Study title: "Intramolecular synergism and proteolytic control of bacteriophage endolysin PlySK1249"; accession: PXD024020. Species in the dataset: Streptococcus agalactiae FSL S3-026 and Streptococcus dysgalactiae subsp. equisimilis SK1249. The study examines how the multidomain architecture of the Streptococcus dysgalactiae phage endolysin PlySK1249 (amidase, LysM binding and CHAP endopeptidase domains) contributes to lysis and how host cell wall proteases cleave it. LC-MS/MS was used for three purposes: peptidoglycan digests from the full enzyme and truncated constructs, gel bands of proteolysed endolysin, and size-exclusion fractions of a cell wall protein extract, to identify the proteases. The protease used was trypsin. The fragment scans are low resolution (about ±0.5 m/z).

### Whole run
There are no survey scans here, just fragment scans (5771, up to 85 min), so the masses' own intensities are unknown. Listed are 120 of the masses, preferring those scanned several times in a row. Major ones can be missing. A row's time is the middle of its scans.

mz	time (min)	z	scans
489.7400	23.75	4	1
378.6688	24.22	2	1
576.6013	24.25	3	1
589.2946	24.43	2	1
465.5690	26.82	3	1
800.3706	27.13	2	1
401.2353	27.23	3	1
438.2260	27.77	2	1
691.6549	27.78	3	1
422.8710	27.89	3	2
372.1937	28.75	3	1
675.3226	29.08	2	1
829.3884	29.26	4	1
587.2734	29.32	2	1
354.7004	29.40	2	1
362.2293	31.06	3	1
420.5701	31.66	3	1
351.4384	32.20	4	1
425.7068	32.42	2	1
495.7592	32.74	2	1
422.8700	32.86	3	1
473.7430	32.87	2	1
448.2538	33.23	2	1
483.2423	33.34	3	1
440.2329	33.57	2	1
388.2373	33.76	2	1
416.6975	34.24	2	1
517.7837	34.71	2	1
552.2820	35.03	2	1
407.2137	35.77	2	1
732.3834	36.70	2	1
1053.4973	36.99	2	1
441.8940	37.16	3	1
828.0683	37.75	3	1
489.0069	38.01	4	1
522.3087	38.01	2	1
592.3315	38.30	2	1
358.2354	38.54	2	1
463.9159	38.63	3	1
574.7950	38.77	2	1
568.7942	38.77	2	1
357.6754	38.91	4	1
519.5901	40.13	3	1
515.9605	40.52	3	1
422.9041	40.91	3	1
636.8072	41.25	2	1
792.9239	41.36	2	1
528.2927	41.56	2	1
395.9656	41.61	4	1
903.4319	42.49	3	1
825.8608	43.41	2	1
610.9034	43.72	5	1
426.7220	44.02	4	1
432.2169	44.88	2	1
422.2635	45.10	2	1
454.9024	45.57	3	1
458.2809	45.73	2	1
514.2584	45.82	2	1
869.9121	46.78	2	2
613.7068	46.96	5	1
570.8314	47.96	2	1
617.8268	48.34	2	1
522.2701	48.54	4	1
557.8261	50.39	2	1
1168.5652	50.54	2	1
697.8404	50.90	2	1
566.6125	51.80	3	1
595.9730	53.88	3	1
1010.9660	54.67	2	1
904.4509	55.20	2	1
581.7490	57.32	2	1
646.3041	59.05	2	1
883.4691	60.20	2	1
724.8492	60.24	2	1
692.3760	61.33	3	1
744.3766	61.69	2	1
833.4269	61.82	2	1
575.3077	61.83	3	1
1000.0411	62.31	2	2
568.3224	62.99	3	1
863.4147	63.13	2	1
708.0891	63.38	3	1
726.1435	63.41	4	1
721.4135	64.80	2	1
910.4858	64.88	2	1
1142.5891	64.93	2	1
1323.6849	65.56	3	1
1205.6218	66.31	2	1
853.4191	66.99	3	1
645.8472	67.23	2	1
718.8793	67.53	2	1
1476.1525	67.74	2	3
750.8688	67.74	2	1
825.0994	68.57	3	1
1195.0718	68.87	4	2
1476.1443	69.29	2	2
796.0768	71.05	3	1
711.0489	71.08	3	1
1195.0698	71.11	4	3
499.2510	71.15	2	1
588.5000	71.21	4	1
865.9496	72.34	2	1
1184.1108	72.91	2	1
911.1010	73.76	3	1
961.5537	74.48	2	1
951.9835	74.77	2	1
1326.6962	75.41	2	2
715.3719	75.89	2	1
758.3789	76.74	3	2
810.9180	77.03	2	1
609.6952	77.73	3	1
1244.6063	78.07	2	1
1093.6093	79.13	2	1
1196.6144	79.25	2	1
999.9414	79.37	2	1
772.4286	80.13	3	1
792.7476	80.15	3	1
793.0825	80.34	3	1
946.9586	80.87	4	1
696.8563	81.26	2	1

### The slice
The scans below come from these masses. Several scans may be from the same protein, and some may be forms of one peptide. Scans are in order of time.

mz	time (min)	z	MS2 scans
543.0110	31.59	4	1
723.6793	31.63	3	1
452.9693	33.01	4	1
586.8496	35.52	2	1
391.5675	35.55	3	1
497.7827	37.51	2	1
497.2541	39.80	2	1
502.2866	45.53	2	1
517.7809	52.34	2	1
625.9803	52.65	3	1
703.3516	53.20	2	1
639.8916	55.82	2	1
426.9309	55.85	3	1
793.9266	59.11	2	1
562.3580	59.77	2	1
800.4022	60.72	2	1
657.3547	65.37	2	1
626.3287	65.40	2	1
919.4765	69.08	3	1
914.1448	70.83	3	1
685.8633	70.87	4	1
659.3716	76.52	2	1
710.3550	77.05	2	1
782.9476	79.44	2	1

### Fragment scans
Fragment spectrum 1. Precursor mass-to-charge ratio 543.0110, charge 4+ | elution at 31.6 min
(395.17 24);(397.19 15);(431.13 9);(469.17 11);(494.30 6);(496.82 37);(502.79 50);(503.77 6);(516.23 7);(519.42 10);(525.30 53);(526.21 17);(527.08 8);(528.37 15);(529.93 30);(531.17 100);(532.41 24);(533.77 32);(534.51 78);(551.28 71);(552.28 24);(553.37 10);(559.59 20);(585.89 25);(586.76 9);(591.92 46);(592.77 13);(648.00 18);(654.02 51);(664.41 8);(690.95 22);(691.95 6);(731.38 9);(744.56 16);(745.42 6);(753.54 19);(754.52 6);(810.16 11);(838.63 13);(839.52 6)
Interpreted peaks: y3 at 395.17; b4 at 397.19; b12^3 or y12^3 at 469.17; y4 at 494.30; b13^3 at 502.79; y5 at 551.28; y5 13C at 552.28; y15^3 at 591.92; y17^3 at 654.02; y6 at 664.41; b13^2 at 753.54; b14^2 at 810.16; b15^2 at 838.63
Possible peptides:
1. PIADEHTHHHDNTLGVYGR - almost certain
Source protein: Adc operon repressor AdcR (adcR, M1X897)

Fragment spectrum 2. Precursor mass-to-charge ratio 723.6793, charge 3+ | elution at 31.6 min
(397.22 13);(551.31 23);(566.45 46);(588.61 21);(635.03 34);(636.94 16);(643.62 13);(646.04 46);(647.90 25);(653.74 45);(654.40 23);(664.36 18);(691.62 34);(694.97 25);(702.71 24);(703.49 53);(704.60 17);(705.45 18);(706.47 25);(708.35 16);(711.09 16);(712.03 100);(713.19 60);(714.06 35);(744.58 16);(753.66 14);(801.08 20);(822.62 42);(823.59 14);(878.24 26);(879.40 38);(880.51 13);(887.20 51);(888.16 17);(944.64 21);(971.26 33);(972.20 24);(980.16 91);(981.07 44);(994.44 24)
Same neutral mass as scan 1, at another charge and at about the same time. Shared peaks include that scan's b4, y5, y6 and y17^3.
Interpreted peaks: b4 at 397.22; y5 at 551.31; y10^2 at 566.45; b10^2 at 588.61; y11^2 at 635.03; b11-H2O^2 at 636.94; b11^2 at 646.04; y17^3 at 653.74; y6 at 664.36; y18^3 at 691.62; b12^2 at 702.71; y12^2 at 703.49; b13^2 or y13^2 at 753.66; y14^2 at 822.62; y8 at 879.40; y8 13C at 880.51; y15^2 at 887.20; y16^2 at 944.64; y17^2 at 980.16; y9 at 994.44
Possible peptides:
1. PIADEHTHHHDNTLGVYGR - almost certain
Source protein: Adc operon repressor AdcR (adcR, M1X897)

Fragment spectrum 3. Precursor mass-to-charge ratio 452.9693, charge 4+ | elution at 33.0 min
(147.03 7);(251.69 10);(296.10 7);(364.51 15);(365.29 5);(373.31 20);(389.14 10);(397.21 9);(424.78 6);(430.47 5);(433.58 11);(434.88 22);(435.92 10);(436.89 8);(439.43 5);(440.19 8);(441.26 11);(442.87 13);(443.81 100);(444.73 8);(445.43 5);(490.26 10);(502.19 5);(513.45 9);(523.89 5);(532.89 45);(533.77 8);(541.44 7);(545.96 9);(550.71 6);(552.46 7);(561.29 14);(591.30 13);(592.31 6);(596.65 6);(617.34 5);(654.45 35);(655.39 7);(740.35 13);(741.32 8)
Interpreted peaks: y1 at 147.03; y4^2 at 251.69; y6^2 at 373.31; y3 at 389.14; b6^2 at 424.78; y4 at 502.19; y12^3 at 513.45; b8-H2O^2 at 523.89; b8^2 at 532.89; y9^2 at 545.96; y5 at 617.34; b10^2 at 654.45
Possible peptides:
1. RDYFHETDQDINKK - almost certain
Source protein: Triosephosphate isomerase (tpiA, Q8E644)

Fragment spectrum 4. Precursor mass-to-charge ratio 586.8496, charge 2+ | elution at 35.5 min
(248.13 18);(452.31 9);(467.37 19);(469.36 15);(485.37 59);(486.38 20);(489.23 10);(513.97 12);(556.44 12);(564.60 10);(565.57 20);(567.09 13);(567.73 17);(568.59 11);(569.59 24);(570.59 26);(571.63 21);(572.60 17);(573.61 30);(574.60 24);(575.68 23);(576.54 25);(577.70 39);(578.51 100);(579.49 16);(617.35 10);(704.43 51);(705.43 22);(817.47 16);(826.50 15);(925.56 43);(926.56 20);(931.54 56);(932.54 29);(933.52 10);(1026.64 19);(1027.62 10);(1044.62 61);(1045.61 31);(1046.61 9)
Interpreted peaks: y2 at 248.13; b4-NH3 at 452.31; b4 at 469.36; y5 at 489.23; b10^2 or y10-H2O^2 at 513.97; b5 at 556.44; p-H2O^2 at 577.70; y6 at 617.35; y7 at 704.43; y7 13C at 705.43; y8 at 817.47; b8 at 826.50; b9 at 925.56; b9 13C at 926.56; y9 at 931.54; y9 13C at 932.54; b10 at 1026.64; y10 at 1044.62; y10 13C at 1045.61
Possible peptides:
1. KLNISQAAVTK - highly likely
Source protein: Adc operon repressor AdcR (adcR, M1X897)

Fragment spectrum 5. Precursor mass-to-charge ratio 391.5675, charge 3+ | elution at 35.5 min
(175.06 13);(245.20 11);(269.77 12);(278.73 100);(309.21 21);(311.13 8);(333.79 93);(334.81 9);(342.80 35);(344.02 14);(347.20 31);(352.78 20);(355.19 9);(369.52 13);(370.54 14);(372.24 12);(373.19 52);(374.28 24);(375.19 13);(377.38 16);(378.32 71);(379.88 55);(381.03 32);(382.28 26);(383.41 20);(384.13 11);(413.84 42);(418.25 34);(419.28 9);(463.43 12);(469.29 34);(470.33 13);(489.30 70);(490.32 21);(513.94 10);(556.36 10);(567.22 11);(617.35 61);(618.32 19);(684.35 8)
Same neutral mass as scan 4, at another charge and at about the same time. Recurring here: scan 4's b4, b5, y5 and y6.
Interpreted peaks: y5^2 at 245.20; b5-H2O^2 at 269.77; b5^2 at 278.73; y6^2 at 309.21; b6-H2O^2 at 333.79; b6^2 at 342.80; y3 at 347.20; y7^2 at 352.78; b7^2 at 378.32; b8^2 at 413.84; y4 at 418.25; y4 13C at 419.28; b9^2 at 463.43; b4 at 469.29; b4 13C at 470.33; y5 at 489.30; y5 13C at 490.32; b10^2 or y10-H2O^2 at 513.94; b5 at 556.36; y6 at 617.35; y6 13C at 618.32; b6 at 684.35
Possible peptides:
1. KLNISQAAVTK - highly likely
Source protein: Adc operon repressor AdcR (adcR, M1X897)

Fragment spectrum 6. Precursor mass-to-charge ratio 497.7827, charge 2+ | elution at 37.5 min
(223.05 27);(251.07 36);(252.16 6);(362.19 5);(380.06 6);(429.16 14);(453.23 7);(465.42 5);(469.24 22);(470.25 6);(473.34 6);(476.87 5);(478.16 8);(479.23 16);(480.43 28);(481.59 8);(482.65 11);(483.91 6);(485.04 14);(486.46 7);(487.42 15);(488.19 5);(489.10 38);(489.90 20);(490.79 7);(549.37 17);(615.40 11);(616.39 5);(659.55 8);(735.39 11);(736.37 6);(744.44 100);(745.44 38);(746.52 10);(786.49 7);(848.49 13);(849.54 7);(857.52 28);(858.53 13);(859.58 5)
Interpreted peaks: a2 at 223.05; b2 at 251.07; b3-H2O at 362.19; b3 at 380.06; p-H2O^2 at 489.10; y5 at 615.40; y5 13C at 616.39; b6 at 735.39; b6 13C at 736.37; y6 at 744.44; y6 13C at 745.44; b7 at 848.49; b7 13C at 849.54; y7 at 857.52; y7 13C at 858.53
Possible peptides:
1. HIELNQIK - more likely than not
Source protein: Lipoprotein signal peptidase (lspA, Q8E4G5), if the peptide is right

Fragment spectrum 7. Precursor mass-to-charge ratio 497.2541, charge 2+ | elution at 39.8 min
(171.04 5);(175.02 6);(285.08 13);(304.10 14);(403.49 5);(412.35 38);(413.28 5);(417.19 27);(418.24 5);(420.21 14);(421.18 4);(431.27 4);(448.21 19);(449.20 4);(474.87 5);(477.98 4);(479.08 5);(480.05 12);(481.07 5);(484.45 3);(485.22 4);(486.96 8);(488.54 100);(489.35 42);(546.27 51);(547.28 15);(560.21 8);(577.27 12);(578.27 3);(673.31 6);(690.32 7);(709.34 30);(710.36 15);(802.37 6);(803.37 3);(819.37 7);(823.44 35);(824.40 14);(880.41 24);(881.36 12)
Interpreted peaks: b2 at 171.04; y1 at 175.02; b3 at 285.08; y2 at 304.10; y6^2 at 412.35; y3 at 417.19; y3 13C at 418.24; a4 at 420.21; b4-NH3 at 431.27; b4 at 448.21; b4 13C at 449.20; p-H2O^2 at 488.54; y4 at 546.27; y4 13C at 547.28; b5-NH3 at 560.21; b5 at 577.27; b5 13C at 578.27; b6-NH3 at 673.31; b6 at 690.32; y5 at 709.34; y5 13C at 710.36; b7-NH3 at 802.37; b7-NH3 13C at 803.37; b7 at 819.37; y6 at 823.44; y6 13C at 824.40; y7 at 880.41; y7 13C at 881.36
Possible peptides:
1. LGNYELER - almost certain
Source protein: Cysteine desulfurase (AX245_05985, A0A076Z151)

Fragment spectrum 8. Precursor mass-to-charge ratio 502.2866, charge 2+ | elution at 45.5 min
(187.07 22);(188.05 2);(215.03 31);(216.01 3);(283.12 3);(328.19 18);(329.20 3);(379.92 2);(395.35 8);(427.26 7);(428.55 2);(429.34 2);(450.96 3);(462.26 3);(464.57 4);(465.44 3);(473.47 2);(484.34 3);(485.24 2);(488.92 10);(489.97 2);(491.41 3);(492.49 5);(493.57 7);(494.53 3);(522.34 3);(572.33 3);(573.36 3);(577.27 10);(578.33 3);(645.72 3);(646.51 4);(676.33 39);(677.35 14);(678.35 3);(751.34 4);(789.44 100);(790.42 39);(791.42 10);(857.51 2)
Interpreted peaks: a2 at 187.07; b2 at 215.03; b3 at 328.19; y7^2 at 395.35; b4 at 427.26; y4 at 462.26; y5 at 577.27; y5 13C at 578.33; y6 at 676.33; y6 13C at 677.35; y7 at 789.44; y7 13C at 790.42; b8 at 857.51
Possible peptides:
1. TLIVDDVTK - almost certain
Source protein: GAF domain-containing protein (msrC, X5KD07)

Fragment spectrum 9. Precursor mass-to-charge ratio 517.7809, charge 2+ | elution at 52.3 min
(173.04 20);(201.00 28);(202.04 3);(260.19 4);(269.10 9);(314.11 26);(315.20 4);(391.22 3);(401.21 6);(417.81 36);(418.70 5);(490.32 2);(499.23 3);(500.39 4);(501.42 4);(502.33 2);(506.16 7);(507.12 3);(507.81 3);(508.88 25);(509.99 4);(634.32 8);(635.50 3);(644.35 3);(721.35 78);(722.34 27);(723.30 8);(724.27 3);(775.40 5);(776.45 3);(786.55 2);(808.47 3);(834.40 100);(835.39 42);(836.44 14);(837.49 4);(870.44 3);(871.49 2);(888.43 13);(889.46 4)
Interpreted peaks: a2 at 173.04; b2 at 201.00; y2 at 260.19; b3 at 314.11; y3 at 391.22; b4 at 401.21; y7^2 at 417.81; y4 at 506.16; y4 13C at 507.12; p-H2O^2 at 508.88; y5 at 634.32; y5 13C at 635.50; b6 at 644.35; y6 at 721.35; y6 13C at 722.34; b7 at 775.40; b7 13C at 776.45; y7 at 834.40; y7 13C at 835.39; b8-H2O at 870.44; b8 at 888.43; b8 13C at 889.46
Possible peptides:
1. SLISQDMLK - almost certain
Source protein: Adc operon repressor AdcR (adcR, M1X897)

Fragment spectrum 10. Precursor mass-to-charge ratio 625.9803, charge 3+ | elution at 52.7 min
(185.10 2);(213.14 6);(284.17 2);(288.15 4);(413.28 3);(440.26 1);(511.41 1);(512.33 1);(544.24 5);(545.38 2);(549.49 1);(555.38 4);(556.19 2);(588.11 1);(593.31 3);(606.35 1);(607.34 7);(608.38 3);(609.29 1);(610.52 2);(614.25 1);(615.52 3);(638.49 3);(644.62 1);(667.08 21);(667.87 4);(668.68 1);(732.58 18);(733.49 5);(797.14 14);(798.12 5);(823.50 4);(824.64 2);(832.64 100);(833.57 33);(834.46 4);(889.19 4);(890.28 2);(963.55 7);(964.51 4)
Interpreted peaks: b2 at 213.14; b4 at 413.28; b5 at 544.24; b5 13C at 545.38; y15^3 at 555.38; y11^2 at 638.49; y12^2 at 667.08; y13^2 at 732.58; y14^2 at 797.14; y15-H2O^2 at 823.50; y15^2 at 832.64; y16^2 at 889.19
Possible peptides:
1. VLAEMGTDYVVIGHSER - almost certain
Source protein: Triosephosphate isomerase (tpiA, Q8E644)

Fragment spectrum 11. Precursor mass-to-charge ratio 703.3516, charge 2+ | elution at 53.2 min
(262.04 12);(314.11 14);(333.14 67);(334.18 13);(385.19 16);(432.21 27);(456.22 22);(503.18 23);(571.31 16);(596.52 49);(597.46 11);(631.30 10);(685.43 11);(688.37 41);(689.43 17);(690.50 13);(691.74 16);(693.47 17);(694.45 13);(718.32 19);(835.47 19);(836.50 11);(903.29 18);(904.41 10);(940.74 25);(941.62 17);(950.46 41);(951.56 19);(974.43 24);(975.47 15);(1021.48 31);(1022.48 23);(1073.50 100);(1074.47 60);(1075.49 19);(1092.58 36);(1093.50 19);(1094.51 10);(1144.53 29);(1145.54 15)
Interpreted peaks: y2 at 262.04; b3 at 314.11; y3 at 333.14; b4 at 385.19; y4 at 432.21; b5 at 456.22; y5 at 503.18; b6 at 571.31; y12^2 at 596.52; y6 at 631.30; y7 at 688.37; y7 13C at 689.43; b7 at 718.32; y8 at 835.47; y8 13C at 836.50; b9 at 903.29; b9 13C at 904.41; y9 at 950.46; y9 13C at 951.56; b10 at 974.43; b10 13C at 975.47; y10 at 1021.48; y10 13C at 1022.48; b11 at 1073.50; b11 13C at 1074.47; y11 at 1092.58; y11 13C at 1093.50; b12 at 1144.53; b12 13C at 1145.54
Possible peptides:
1. DVVAADFGQAVADK - almost certain
Source protein: Triosephosphate isomerase (tpiA, Q8E644)

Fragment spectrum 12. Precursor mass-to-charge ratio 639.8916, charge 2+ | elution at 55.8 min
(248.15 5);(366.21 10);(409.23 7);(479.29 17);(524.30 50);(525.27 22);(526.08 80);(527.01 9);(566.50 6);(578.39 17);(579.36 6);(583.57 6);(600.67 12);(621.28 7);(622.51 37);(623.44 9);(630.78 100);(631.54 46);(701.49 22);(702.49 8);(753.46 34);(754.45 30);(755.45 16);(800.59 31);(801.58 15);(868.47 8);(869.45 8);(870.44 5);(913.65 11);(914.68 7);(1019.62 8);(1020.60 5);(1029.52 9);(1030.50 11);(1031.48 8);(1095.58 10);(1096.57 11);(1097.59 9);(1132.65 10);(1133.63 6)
Interpreted peaks: b3 at 366.21; b4 at 479.29; y9^2 at 526.08; b5 at 578.39; b5 13C at 579.36; y10^2 at 583.57; p-H2O^2 at 630.78; y6 at 701.49; y6 13C at 702.49; y7 at 800.59; y7 13C at 801.58; y8 at 913.65; y8 13C at 914.68; b9 at 1019.62; b9 13C at 1020.60; b10 at 1132.65; b10 13C at 1133.63
Possible peptides:
1. LDHLVSQILLK - almost certain
Source protein: Adc operon repressor AdcR (adcR, M1X897)

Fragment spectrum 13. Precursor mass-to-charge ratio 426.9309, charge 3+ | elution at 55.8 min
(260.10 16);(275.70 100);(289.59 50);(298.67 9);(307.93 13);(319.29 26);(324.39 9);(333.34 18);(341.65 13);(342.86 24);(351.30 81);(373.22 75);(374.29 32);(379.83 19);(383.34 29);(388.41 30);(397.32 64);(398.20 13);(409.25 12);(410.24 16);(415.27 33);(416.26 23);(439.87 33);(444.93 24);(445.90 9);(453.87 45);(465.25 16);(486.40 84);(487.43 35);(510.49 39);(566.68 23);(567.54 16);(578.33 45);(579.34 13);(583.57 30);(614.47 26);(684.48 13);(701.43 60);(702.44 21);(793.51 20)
Same neutral mass as scan 12, in a different charge state and at about the same time. Recurring here: that scan's b5, y6 and y10^2.
Interpreted peaks: y2 at 260.10; b5^2 at 289.59; y5^2 at 307.93; b6-H2O^2 at 324.39; b6^2 at 333.34; y6^2 at 351.30; y3 at 373.22; b7-H2O^2 at 388.41; b7^2 at 397.32; b8-H2O^2 at 444.93; b8^2 at 453.87; y4 at 486.40; y4 13C at 487.43; b9^2 at 510.49; b5 at 578.33; b5 13C at 579.34; y10^2 at 583.57; y5 at 614.47; y6-NH3 at 684.48; y6 at 701.43; y6 13C at 702.44; b7 at 793.51
Possible peptides:
1. LDHLVSQILLK - almost certain
Source protein: Adc operon repressor AdcR (adcR, M1X897)

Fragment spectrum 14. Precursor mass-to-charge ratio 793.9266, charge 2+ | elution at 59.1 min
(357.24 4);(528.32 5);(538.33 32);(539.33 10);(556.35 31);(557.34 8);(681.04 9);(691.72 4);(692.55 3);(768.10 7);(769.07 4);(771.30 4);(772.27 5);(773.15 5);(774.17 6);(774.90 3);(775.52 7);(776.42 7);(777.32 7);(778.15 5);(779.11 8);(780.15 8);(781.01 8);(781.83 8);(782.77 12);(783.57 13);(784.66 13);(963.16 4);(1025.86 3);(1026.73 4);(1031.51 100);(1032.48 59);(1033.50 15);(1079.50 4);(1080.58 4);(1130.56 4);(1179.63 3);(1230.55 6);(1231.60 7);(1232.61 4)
Interpreted peaks: y3 at 357.24; a5 at 528.32; b5-H2O at 538.33; b5-H2O 13C at 539.33; b5 at 556.35; b5 13C at 557.34; y13^2 at 681.04; y10 at 1031.51; y10 13C at 1032.48; y11 at 1130.56; b12 at 1230.55; y12 at 1231.60; y12 13C at 1232.61
Possible peptides:
1. LLETVPNSGDGFPLK - highly likely
Source protein: Cysteine desulfurase (AX245_05985, A0A076Z151)

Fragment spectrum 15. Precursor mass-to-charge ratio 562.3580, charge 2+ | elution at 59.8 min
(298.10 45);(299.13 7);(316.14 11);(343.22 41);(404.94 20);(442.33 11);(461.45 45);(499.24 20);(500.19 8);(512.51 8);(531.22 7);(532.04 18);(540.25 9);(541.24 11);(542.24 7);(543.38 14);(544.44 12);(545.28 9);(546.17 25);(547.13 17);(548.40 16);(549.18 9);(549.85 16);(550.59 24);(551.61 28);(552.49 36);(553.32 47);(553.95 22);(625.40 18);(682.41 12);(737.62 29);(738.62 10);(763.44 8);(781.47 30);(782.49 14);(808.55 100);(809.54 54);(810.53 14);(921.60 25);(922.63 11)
Interpreted peaks: b3-H2O at 298.10; b3 at 316.14; y3 at 343.22; y8^2 at 404.94; y4 at 442.33; y9^2 at 461.45; y5 at 499.24; y5 13C at 500.19; p-H2O^2 at 553.32; b6 at 625.40; b7 at 682.41; b8-H2O at 763.44; b8 at 781.47; b8 13C at 782.49; y8 at 808.55; y8 13C at 809.54; y9 at 921.60; y9 13C at 922.63
Possible peptides:
1. TTLPVIGVPVK - almost certain
Source protein: N5-carboxyaminoimidazole ribonucleotide mutase (purE, A0A0H1ZC72)

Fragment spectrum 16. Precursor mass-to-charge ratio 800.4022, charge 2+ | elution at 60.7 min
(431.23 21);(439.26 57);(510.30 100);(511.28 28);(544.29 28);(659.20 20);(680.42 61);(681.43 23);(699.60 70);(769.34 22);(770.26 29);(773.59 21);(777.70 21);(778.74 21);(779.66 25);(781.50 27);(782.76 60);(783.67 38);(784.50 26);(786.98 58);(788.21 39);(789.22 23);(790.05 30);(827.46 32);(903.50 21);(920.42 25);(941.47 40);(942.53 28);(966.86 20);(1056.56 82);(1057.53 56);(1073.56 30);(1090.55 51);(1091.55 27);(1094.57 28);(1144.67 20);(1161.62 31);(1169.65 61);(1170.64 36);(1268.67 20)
Interpreted peaks: b4 at 431.23; y3 at 439.26; y4 at 510.30; y4 13C at 511.28; b5 at 544.29; y6 at 680.42; y6 13C at 681.43; y12^2 at 699.60; y7 at 827.46; b8-NH3 at 903.50; b8 at 920.42; y8 at 941.47; y8 13C at 942.53; y9 at 1056.56; y9 13C at 1057.53; b10-NH3 at 1073.56; b10 at 1090.55; b10 13C at 1091.55; b11-NH3 at 1144.67; b11 at 1161.62; y10 at 1169.65; y10 13C at 1170.64; y11 at 1268.67
Possible peptides:
1. TTEVLDNFGIAYEK - almost certain
Source protein: N5-carboxyaminoimidazole ribonucleotide mutase (purE, A0A0H1ZC72)

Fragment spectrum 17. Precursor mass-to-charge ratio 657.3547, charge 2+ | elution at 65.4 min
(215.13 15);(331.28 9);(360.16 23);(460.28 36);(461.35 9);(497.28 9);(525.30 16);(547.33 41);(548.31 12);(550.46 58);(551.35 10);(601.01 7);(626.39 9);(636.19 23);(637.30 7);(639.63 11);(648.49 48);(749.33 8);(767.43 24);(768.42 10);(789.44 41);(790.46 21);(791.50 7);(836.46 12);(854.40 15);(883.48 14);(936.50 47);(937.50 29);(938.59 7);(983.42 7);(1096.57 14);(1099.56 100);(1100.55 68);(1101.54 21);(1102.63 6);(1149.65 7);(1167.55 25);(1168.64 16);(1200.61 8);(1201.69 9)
Interpreted peaks: b2 at 215.13; y3 at 331.28; b3-H2O at 360.16; y4 at 460.28; y4 13C at 461.35; a4 at 497.28; b4 at 525.30; y5 at 547.33; y5 13C at 548.31; y9^2 at 550.46; y10^2 at 601.01; p-H2O^2 at 648.49; b6-H2O at 749.33; b6 at 767.43; b6 13C at 768.42; y7 at 789.44; y7 13C at 790.46; b7-H2O at 836.46; b7 at 854.40; y8 at 936.50; y8 13C at 937.50; b8 at 983.42; b9 at 1096.57; y9 at 1099.56; y9 13C at 1100.55; b10-H2O at 1149.65; b10 at 1167.55; b10 13C at 1168.64; y10 at 1200.61
Possible peptides:
1. ITYFELSELAK - almost certain
Source protein: Adc operon repressor AdcR (adcR, M1X897)

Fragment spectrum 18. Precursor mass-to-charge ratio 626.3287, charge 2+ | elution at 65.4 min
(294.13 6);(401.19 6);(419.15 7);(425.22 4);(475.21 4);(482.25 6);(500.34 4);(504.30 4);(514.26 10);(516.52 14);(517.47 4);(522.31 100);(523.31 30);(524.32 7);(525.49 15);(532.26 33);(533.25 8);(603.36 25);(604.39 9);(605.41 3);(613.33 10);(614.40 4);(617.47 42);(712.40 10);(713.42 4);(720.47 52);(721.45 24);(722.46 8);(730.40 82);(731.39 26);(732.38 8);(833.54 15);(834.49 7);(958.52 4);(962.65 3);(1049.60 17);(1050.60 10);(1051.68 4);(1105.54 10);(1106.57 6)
Interpreted peaks: y2 at 294.13; b4-H2O at 401.19; b4 at 419.15; y3 at 425.22; b5-H2O at 514.26; y9-H2O^2 at 516.52; y4 at 522.31; y4 13C at 523.31; y9^2 at 525.49; b5 at 532.26; b5 13C at 533.25; a6 or y5-H2O at 603.36; b6-H2O at 613.33; b6-H2O 13C at 614.40; p-H2O^2 at 617.47; b7-H2O at 712.40; y6 at 720.47; y6 13C at 721.45; b7 at 730.40; b7 13C at 731.39; y7 at 833.54; y7 13C at 834.49; b9 at 958.52; y8 at 962.65; y9 at 1049.60; y9 13C at 1050.60; b10 at 1105.54; b10 13C at 1106.57
Possible peptides:
1. AMSEIVVPMFK - almost certain
Source protein: GAF domain-containing protein (msrC, X5KD07)

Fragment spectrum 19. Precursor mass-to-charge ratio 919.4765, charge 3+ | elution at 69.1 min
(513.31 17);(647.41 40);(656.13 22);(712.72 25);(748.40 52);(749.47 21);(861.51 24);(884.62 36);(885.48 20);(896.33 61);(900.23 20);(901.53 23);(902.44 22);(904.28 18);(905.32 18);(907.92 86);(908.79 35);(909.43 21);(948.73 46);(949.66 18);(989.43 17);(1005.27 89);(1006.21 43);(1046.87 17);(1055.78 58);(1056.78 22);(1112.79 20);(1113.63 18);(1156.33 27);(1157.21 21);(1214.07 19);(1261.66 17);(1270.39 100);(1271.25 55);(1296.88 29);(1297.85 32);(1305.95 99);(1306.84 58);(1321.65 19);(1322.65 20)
Interpreted peaks: y6 at 647.41; b11^2 at 656.13; b12^2 at 712.72; y7 at 748.40; y7 13C at 749.47; y8 at 861.51; b15^2 at 884.62; y16-H2O^2 at 901.53; a8 at 909.43; b16^2 at 948.73; y9 at 989.43; b17^2 at 1005.27; b18-H2O^2 at 1046.87; b18^2 at 1055.78; b19^2 at 1112.79; b20^2 at 1156.33; b21^2 at 1214.07; b22^2 at 1270.39; b23-H2O^2 at 1296.88; b23^2 at 1305.95; y23^2 at 1322.65
Possible peptides:
1. LTNTQEHILM[Oxidation]LLSQEQLTNSDLAK - almost certain
Source protein: Adc operon repressor AdcR (adcR, M1X897)

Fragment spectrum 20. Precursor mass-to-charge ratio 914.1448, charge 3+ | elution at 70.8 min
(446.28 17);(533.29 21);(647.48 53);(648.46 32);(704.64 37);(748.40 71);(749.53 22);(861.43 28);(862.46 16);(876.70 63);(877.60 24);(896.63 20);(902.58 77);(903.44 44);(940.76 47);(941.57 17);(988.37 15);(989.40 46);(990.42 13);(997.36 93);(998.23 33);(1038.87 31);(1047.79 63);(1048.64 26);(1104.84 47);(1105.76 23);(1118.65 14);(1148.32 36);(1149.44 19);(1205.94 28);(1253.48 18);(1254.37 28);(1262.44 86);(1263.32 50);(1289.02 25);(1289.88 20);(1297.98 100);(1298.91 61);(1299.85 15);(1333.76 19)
Against scan 19, this peptide measures about 16.00 Da lighter. Shared peaks include scan 19's y6, y7, y8 and y9. Moved by the same mass, divided by the ion's charge: that scan's b12^2 to 704.64, b16^2 to 940.76, b17^2 to 997.36, b18^2 to 1047.79, b19^2 to 1104.84.
Interpreted peaks: y4 at 446.28; y5 at 533.29; y6 at 647.48; b12^2 at 704.64; y7 at 748.40; y7 13C at 749.53; y8 at 861.43; y8 13C at 862.46; b15^2 or y23^3 at 876.70; y16^2 at 902.58; b16^2 at 940.76; b17-H2O^2 or b17-NH3^2 at 988.37; y9 at 989.40; y9 13C at 990.42; b17^2 at 997.36; b18^2 at 1047.79; b19^2 at 1104.84; y10 at 1118.65; b20^2 at 1148.32; b21^2 at 1205.94; b22-H2O^2 or b22-NH3^2 at 1253.48; b22^2 at 1262.44; b23-H2O^2 or b23-NH3^2 at 1289.02; b23^2 at 1297.98; y12 at 1333.76
Possible peptides:
1. LTNTQEHILMLLSQEQLTNSDLAK - almost certain
Source protein: Adc operon repressor AdcR (adcR, M1X897)

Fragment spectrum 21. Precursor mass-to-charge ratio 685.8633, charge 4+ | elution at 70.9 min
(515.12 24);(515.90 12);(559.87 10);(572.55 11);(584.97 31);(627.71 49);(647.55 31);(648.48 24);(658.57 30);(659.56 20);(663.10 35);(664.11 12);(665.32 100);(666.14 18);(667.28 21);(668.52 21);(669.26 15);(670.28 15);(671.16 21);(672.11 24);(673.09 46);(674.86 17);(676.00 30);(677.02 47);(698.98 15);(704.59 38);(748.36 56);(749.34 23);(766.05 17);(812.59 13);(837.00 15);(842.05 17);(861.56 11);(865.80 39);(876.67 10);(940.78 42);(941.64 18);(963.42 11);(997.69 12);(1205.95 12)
The same neutral mass as scan 20, in a different charge state and at about the same time. Shared peaks include scan 20's b12^2, b16^2, b21^2, y6, y7 and y8.
Interpreted peaks: y10^2 at 559.87; y6 at 647.55; y12^2 at 667.28; b6-H2O at 669.26; b12^2 at 704.59; y7 at 748.36; y7 13C at 749.34; y8 at 861.56; b15^2 or y23^3 at 876.67; b16^2 at 940.78; b21^2 at 1205.95
Possible peptides:
1. LTNTQEHILMLLSQEQLTNSDLAK - highly likely
Source protein: Adc operon repressor AdcR (adcR, M1X897)

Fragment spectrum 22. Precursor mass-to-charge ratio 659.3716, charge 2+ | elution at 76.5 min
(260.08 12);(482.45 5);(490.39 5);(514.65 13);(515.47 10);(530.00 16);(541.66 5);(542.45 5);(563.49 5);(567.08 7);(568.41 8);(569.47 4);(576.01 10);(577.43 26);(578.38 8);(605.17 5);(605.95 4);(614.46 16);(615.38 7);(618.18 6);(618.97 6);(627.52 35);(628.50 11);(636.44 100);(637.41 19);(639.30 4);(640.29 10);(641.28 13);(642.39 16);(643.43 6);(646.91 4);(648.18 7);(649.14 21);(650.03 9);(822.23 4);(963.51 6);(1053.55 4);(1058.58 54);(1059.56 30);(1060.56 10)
Interpreted peaks: none made
Possible peptides: unidentified

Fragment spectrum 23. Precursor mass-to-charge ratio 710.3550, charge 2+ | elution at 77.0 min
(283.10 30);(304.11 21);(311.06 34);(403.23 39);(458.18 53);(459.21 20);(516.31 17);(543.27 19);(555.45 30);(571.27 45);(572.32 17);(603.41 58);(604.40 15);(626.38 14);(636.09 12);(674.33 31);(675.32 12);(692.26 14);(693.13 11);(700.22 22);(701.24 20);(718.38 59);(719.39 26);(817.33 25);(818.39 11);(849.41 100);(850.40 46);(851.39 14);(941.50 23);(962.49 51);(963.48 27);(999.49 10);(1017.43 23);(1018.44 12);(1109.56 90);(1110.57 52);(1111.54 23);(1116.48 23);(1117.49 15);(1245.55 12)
Interpreted peaks: a2 at 283.10; y2 at 304.11; b2 at 311.06; y3 at 403.23; b3 at 458.18; b3 13C at 459.21; y4 at 516.31; a4 at 543.27; y9^2 at 555.45; b4 at 571.27; b4 13C at 572.32; y5 at 603.41; y5 13C at 604.40; y6 at 718.38; y6 13C at 719.39; b6 at 817.33; b6 13C at 818.39; y7 at 849.41; y7 13C at 850.40; y8 at 962.49; y8 13C at 963.48; b8-H2O at 999.49; b8 at 1017.43; b8 13C at 1018.44; y9 at 1109.56; y9 13C at 1110.57; b9 at 1116.48; b9 13C at 1117.49; b10 at 1245.55
Possible peptides:
1. FYFLMDSLVER - almost certain
Source protein: Cysteine desulfurase (AX245_05985, A0A076Z151)

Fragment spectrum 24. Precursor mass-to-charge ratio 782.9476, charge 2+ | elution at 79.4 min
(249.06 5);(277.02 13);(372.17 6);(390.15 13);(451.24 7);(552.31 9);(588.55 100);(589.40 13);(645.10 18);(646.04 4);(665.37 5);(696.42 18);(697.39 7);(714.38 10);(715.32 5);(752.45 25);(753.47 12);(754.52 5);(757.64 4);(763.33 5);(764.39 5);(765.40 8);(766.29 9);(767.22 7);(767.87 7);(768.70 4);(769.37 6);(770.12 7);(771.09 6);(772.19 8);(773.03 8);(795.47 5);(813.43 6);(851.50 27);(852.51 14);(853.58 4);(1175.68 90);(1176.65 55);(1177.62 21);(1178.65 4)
Interpreted peaks: a2 at 249.06; b2 at 277.02; b3-H2O at 372.17; b3 at 390.15; y3 at 451.24; y4 at 552.31; y10^2 at 588.55; y11^2 at 645.10; y5 at 665.37; b6-H2O at 696.42; b6 at 714.38; b6 13C at 715.32; y6 at 752.45; y6 13C at 753.47; b7-H2O at 795.47; b7 at 813.43; y7 at 851.50; y7 13C at 852.51; y10 at 1175.68; y10 13C at 1176.65
Possible peptides:
1. EFIPNIVSLTYLR - highly likely
Source protein: Lipoprotein signal peptidase (lspA, Q8E4G5)

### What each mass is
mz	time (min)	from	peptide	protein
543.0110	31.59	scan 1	PIADEHTHHHDNTLGVYGR	adcR
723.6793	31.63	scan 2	PIADEHTHHHDNTLGVYGR	adcR
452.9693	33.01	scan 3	RDYFHETDQDINKK	tpiA
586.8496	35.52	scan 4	KLNISQAAVTK	adcR
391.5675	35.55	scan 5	KLNISQAAVTK	adcR
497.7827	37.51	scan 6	HIELNQIK (uncertain)	lspA, if the peptide is right
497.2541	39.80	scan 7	LGNYELER	Cysteine desulfurase (A0A076Z151)
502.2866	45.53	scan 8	TLIVDDVTK	msrC
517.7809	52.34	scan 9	SLISQDMLK	adcR
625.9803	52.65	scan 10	VLAEMGTDYVVIGHSER	tpiA
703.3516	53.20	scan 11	DVVAADFGQAVADK	tpiA
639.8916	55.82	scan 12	LDHLVSQILLK	adcR
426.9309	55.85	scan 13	LDHLVSQILLK	adcR
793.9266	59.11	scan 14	LLETVPNSGDGFPLK	Cysteine desulfurase (A0A076Z151)
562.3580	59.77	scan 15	TTLPVIGVPVK	purE
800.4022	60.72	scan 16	TTEVLDNFGIAYEK	purE
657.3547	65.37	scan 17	ITYFELSELAK	adcR
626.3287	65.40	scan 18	AMSEIVVPMFK	msrC
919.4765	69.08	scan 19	LTNTQEHILM[Oxidation]LLSQEQLTNSDLAK	adcR
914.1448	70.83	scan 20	LTNTQEHILMLLSQEQLTNSDLAK	adcR
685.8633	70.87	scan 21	LTNTQEHILMLLSQEQLTNSDLAK	adcR
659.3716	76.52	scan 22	unassigned	-
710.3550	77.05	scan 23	FYFLMDSLVER	Cysteine desulfurase (A0A076Z151)
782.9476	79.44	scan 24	EFIPNIVSLTYLR	lspA

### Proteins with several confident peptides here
- Scans 1, 2, 4, 5, 9, 12, 13, 17, 19, 20 and 21: 6 peptides of Adc operon repressor AdcR (adcR, M1X897). These scans cover residues 8-18, 36-70, 74-82 and 92-121 of its 147 residues.
- Scans 3, 10 and 11: 3 peptides of Triosephosphate isomerase (tpiA, Q8E644). These scans cover residues 83-113 and 193-206 of its 252 residues.
- Scans 7, 14 and 23: 3 peptides of Cysteine desulfurase (AX245_05985, A0A076Z151). These scans cover residues 37-59 and 97-107 of its 115 residues.
- Scans 8 and 18: 2 peptides of GAF domain-containing protein (msrC, X5KD07). These scans cover residues 88-96 and 107-117 of its 165 residues.
- Scans 15 and 16: 2 peptides of N5-carboxyaminoimidazole ribonucleotide mutase (purE, A0A0H1ZC72). These scans cover residues 21-34 and 79-89 of its 162 residues.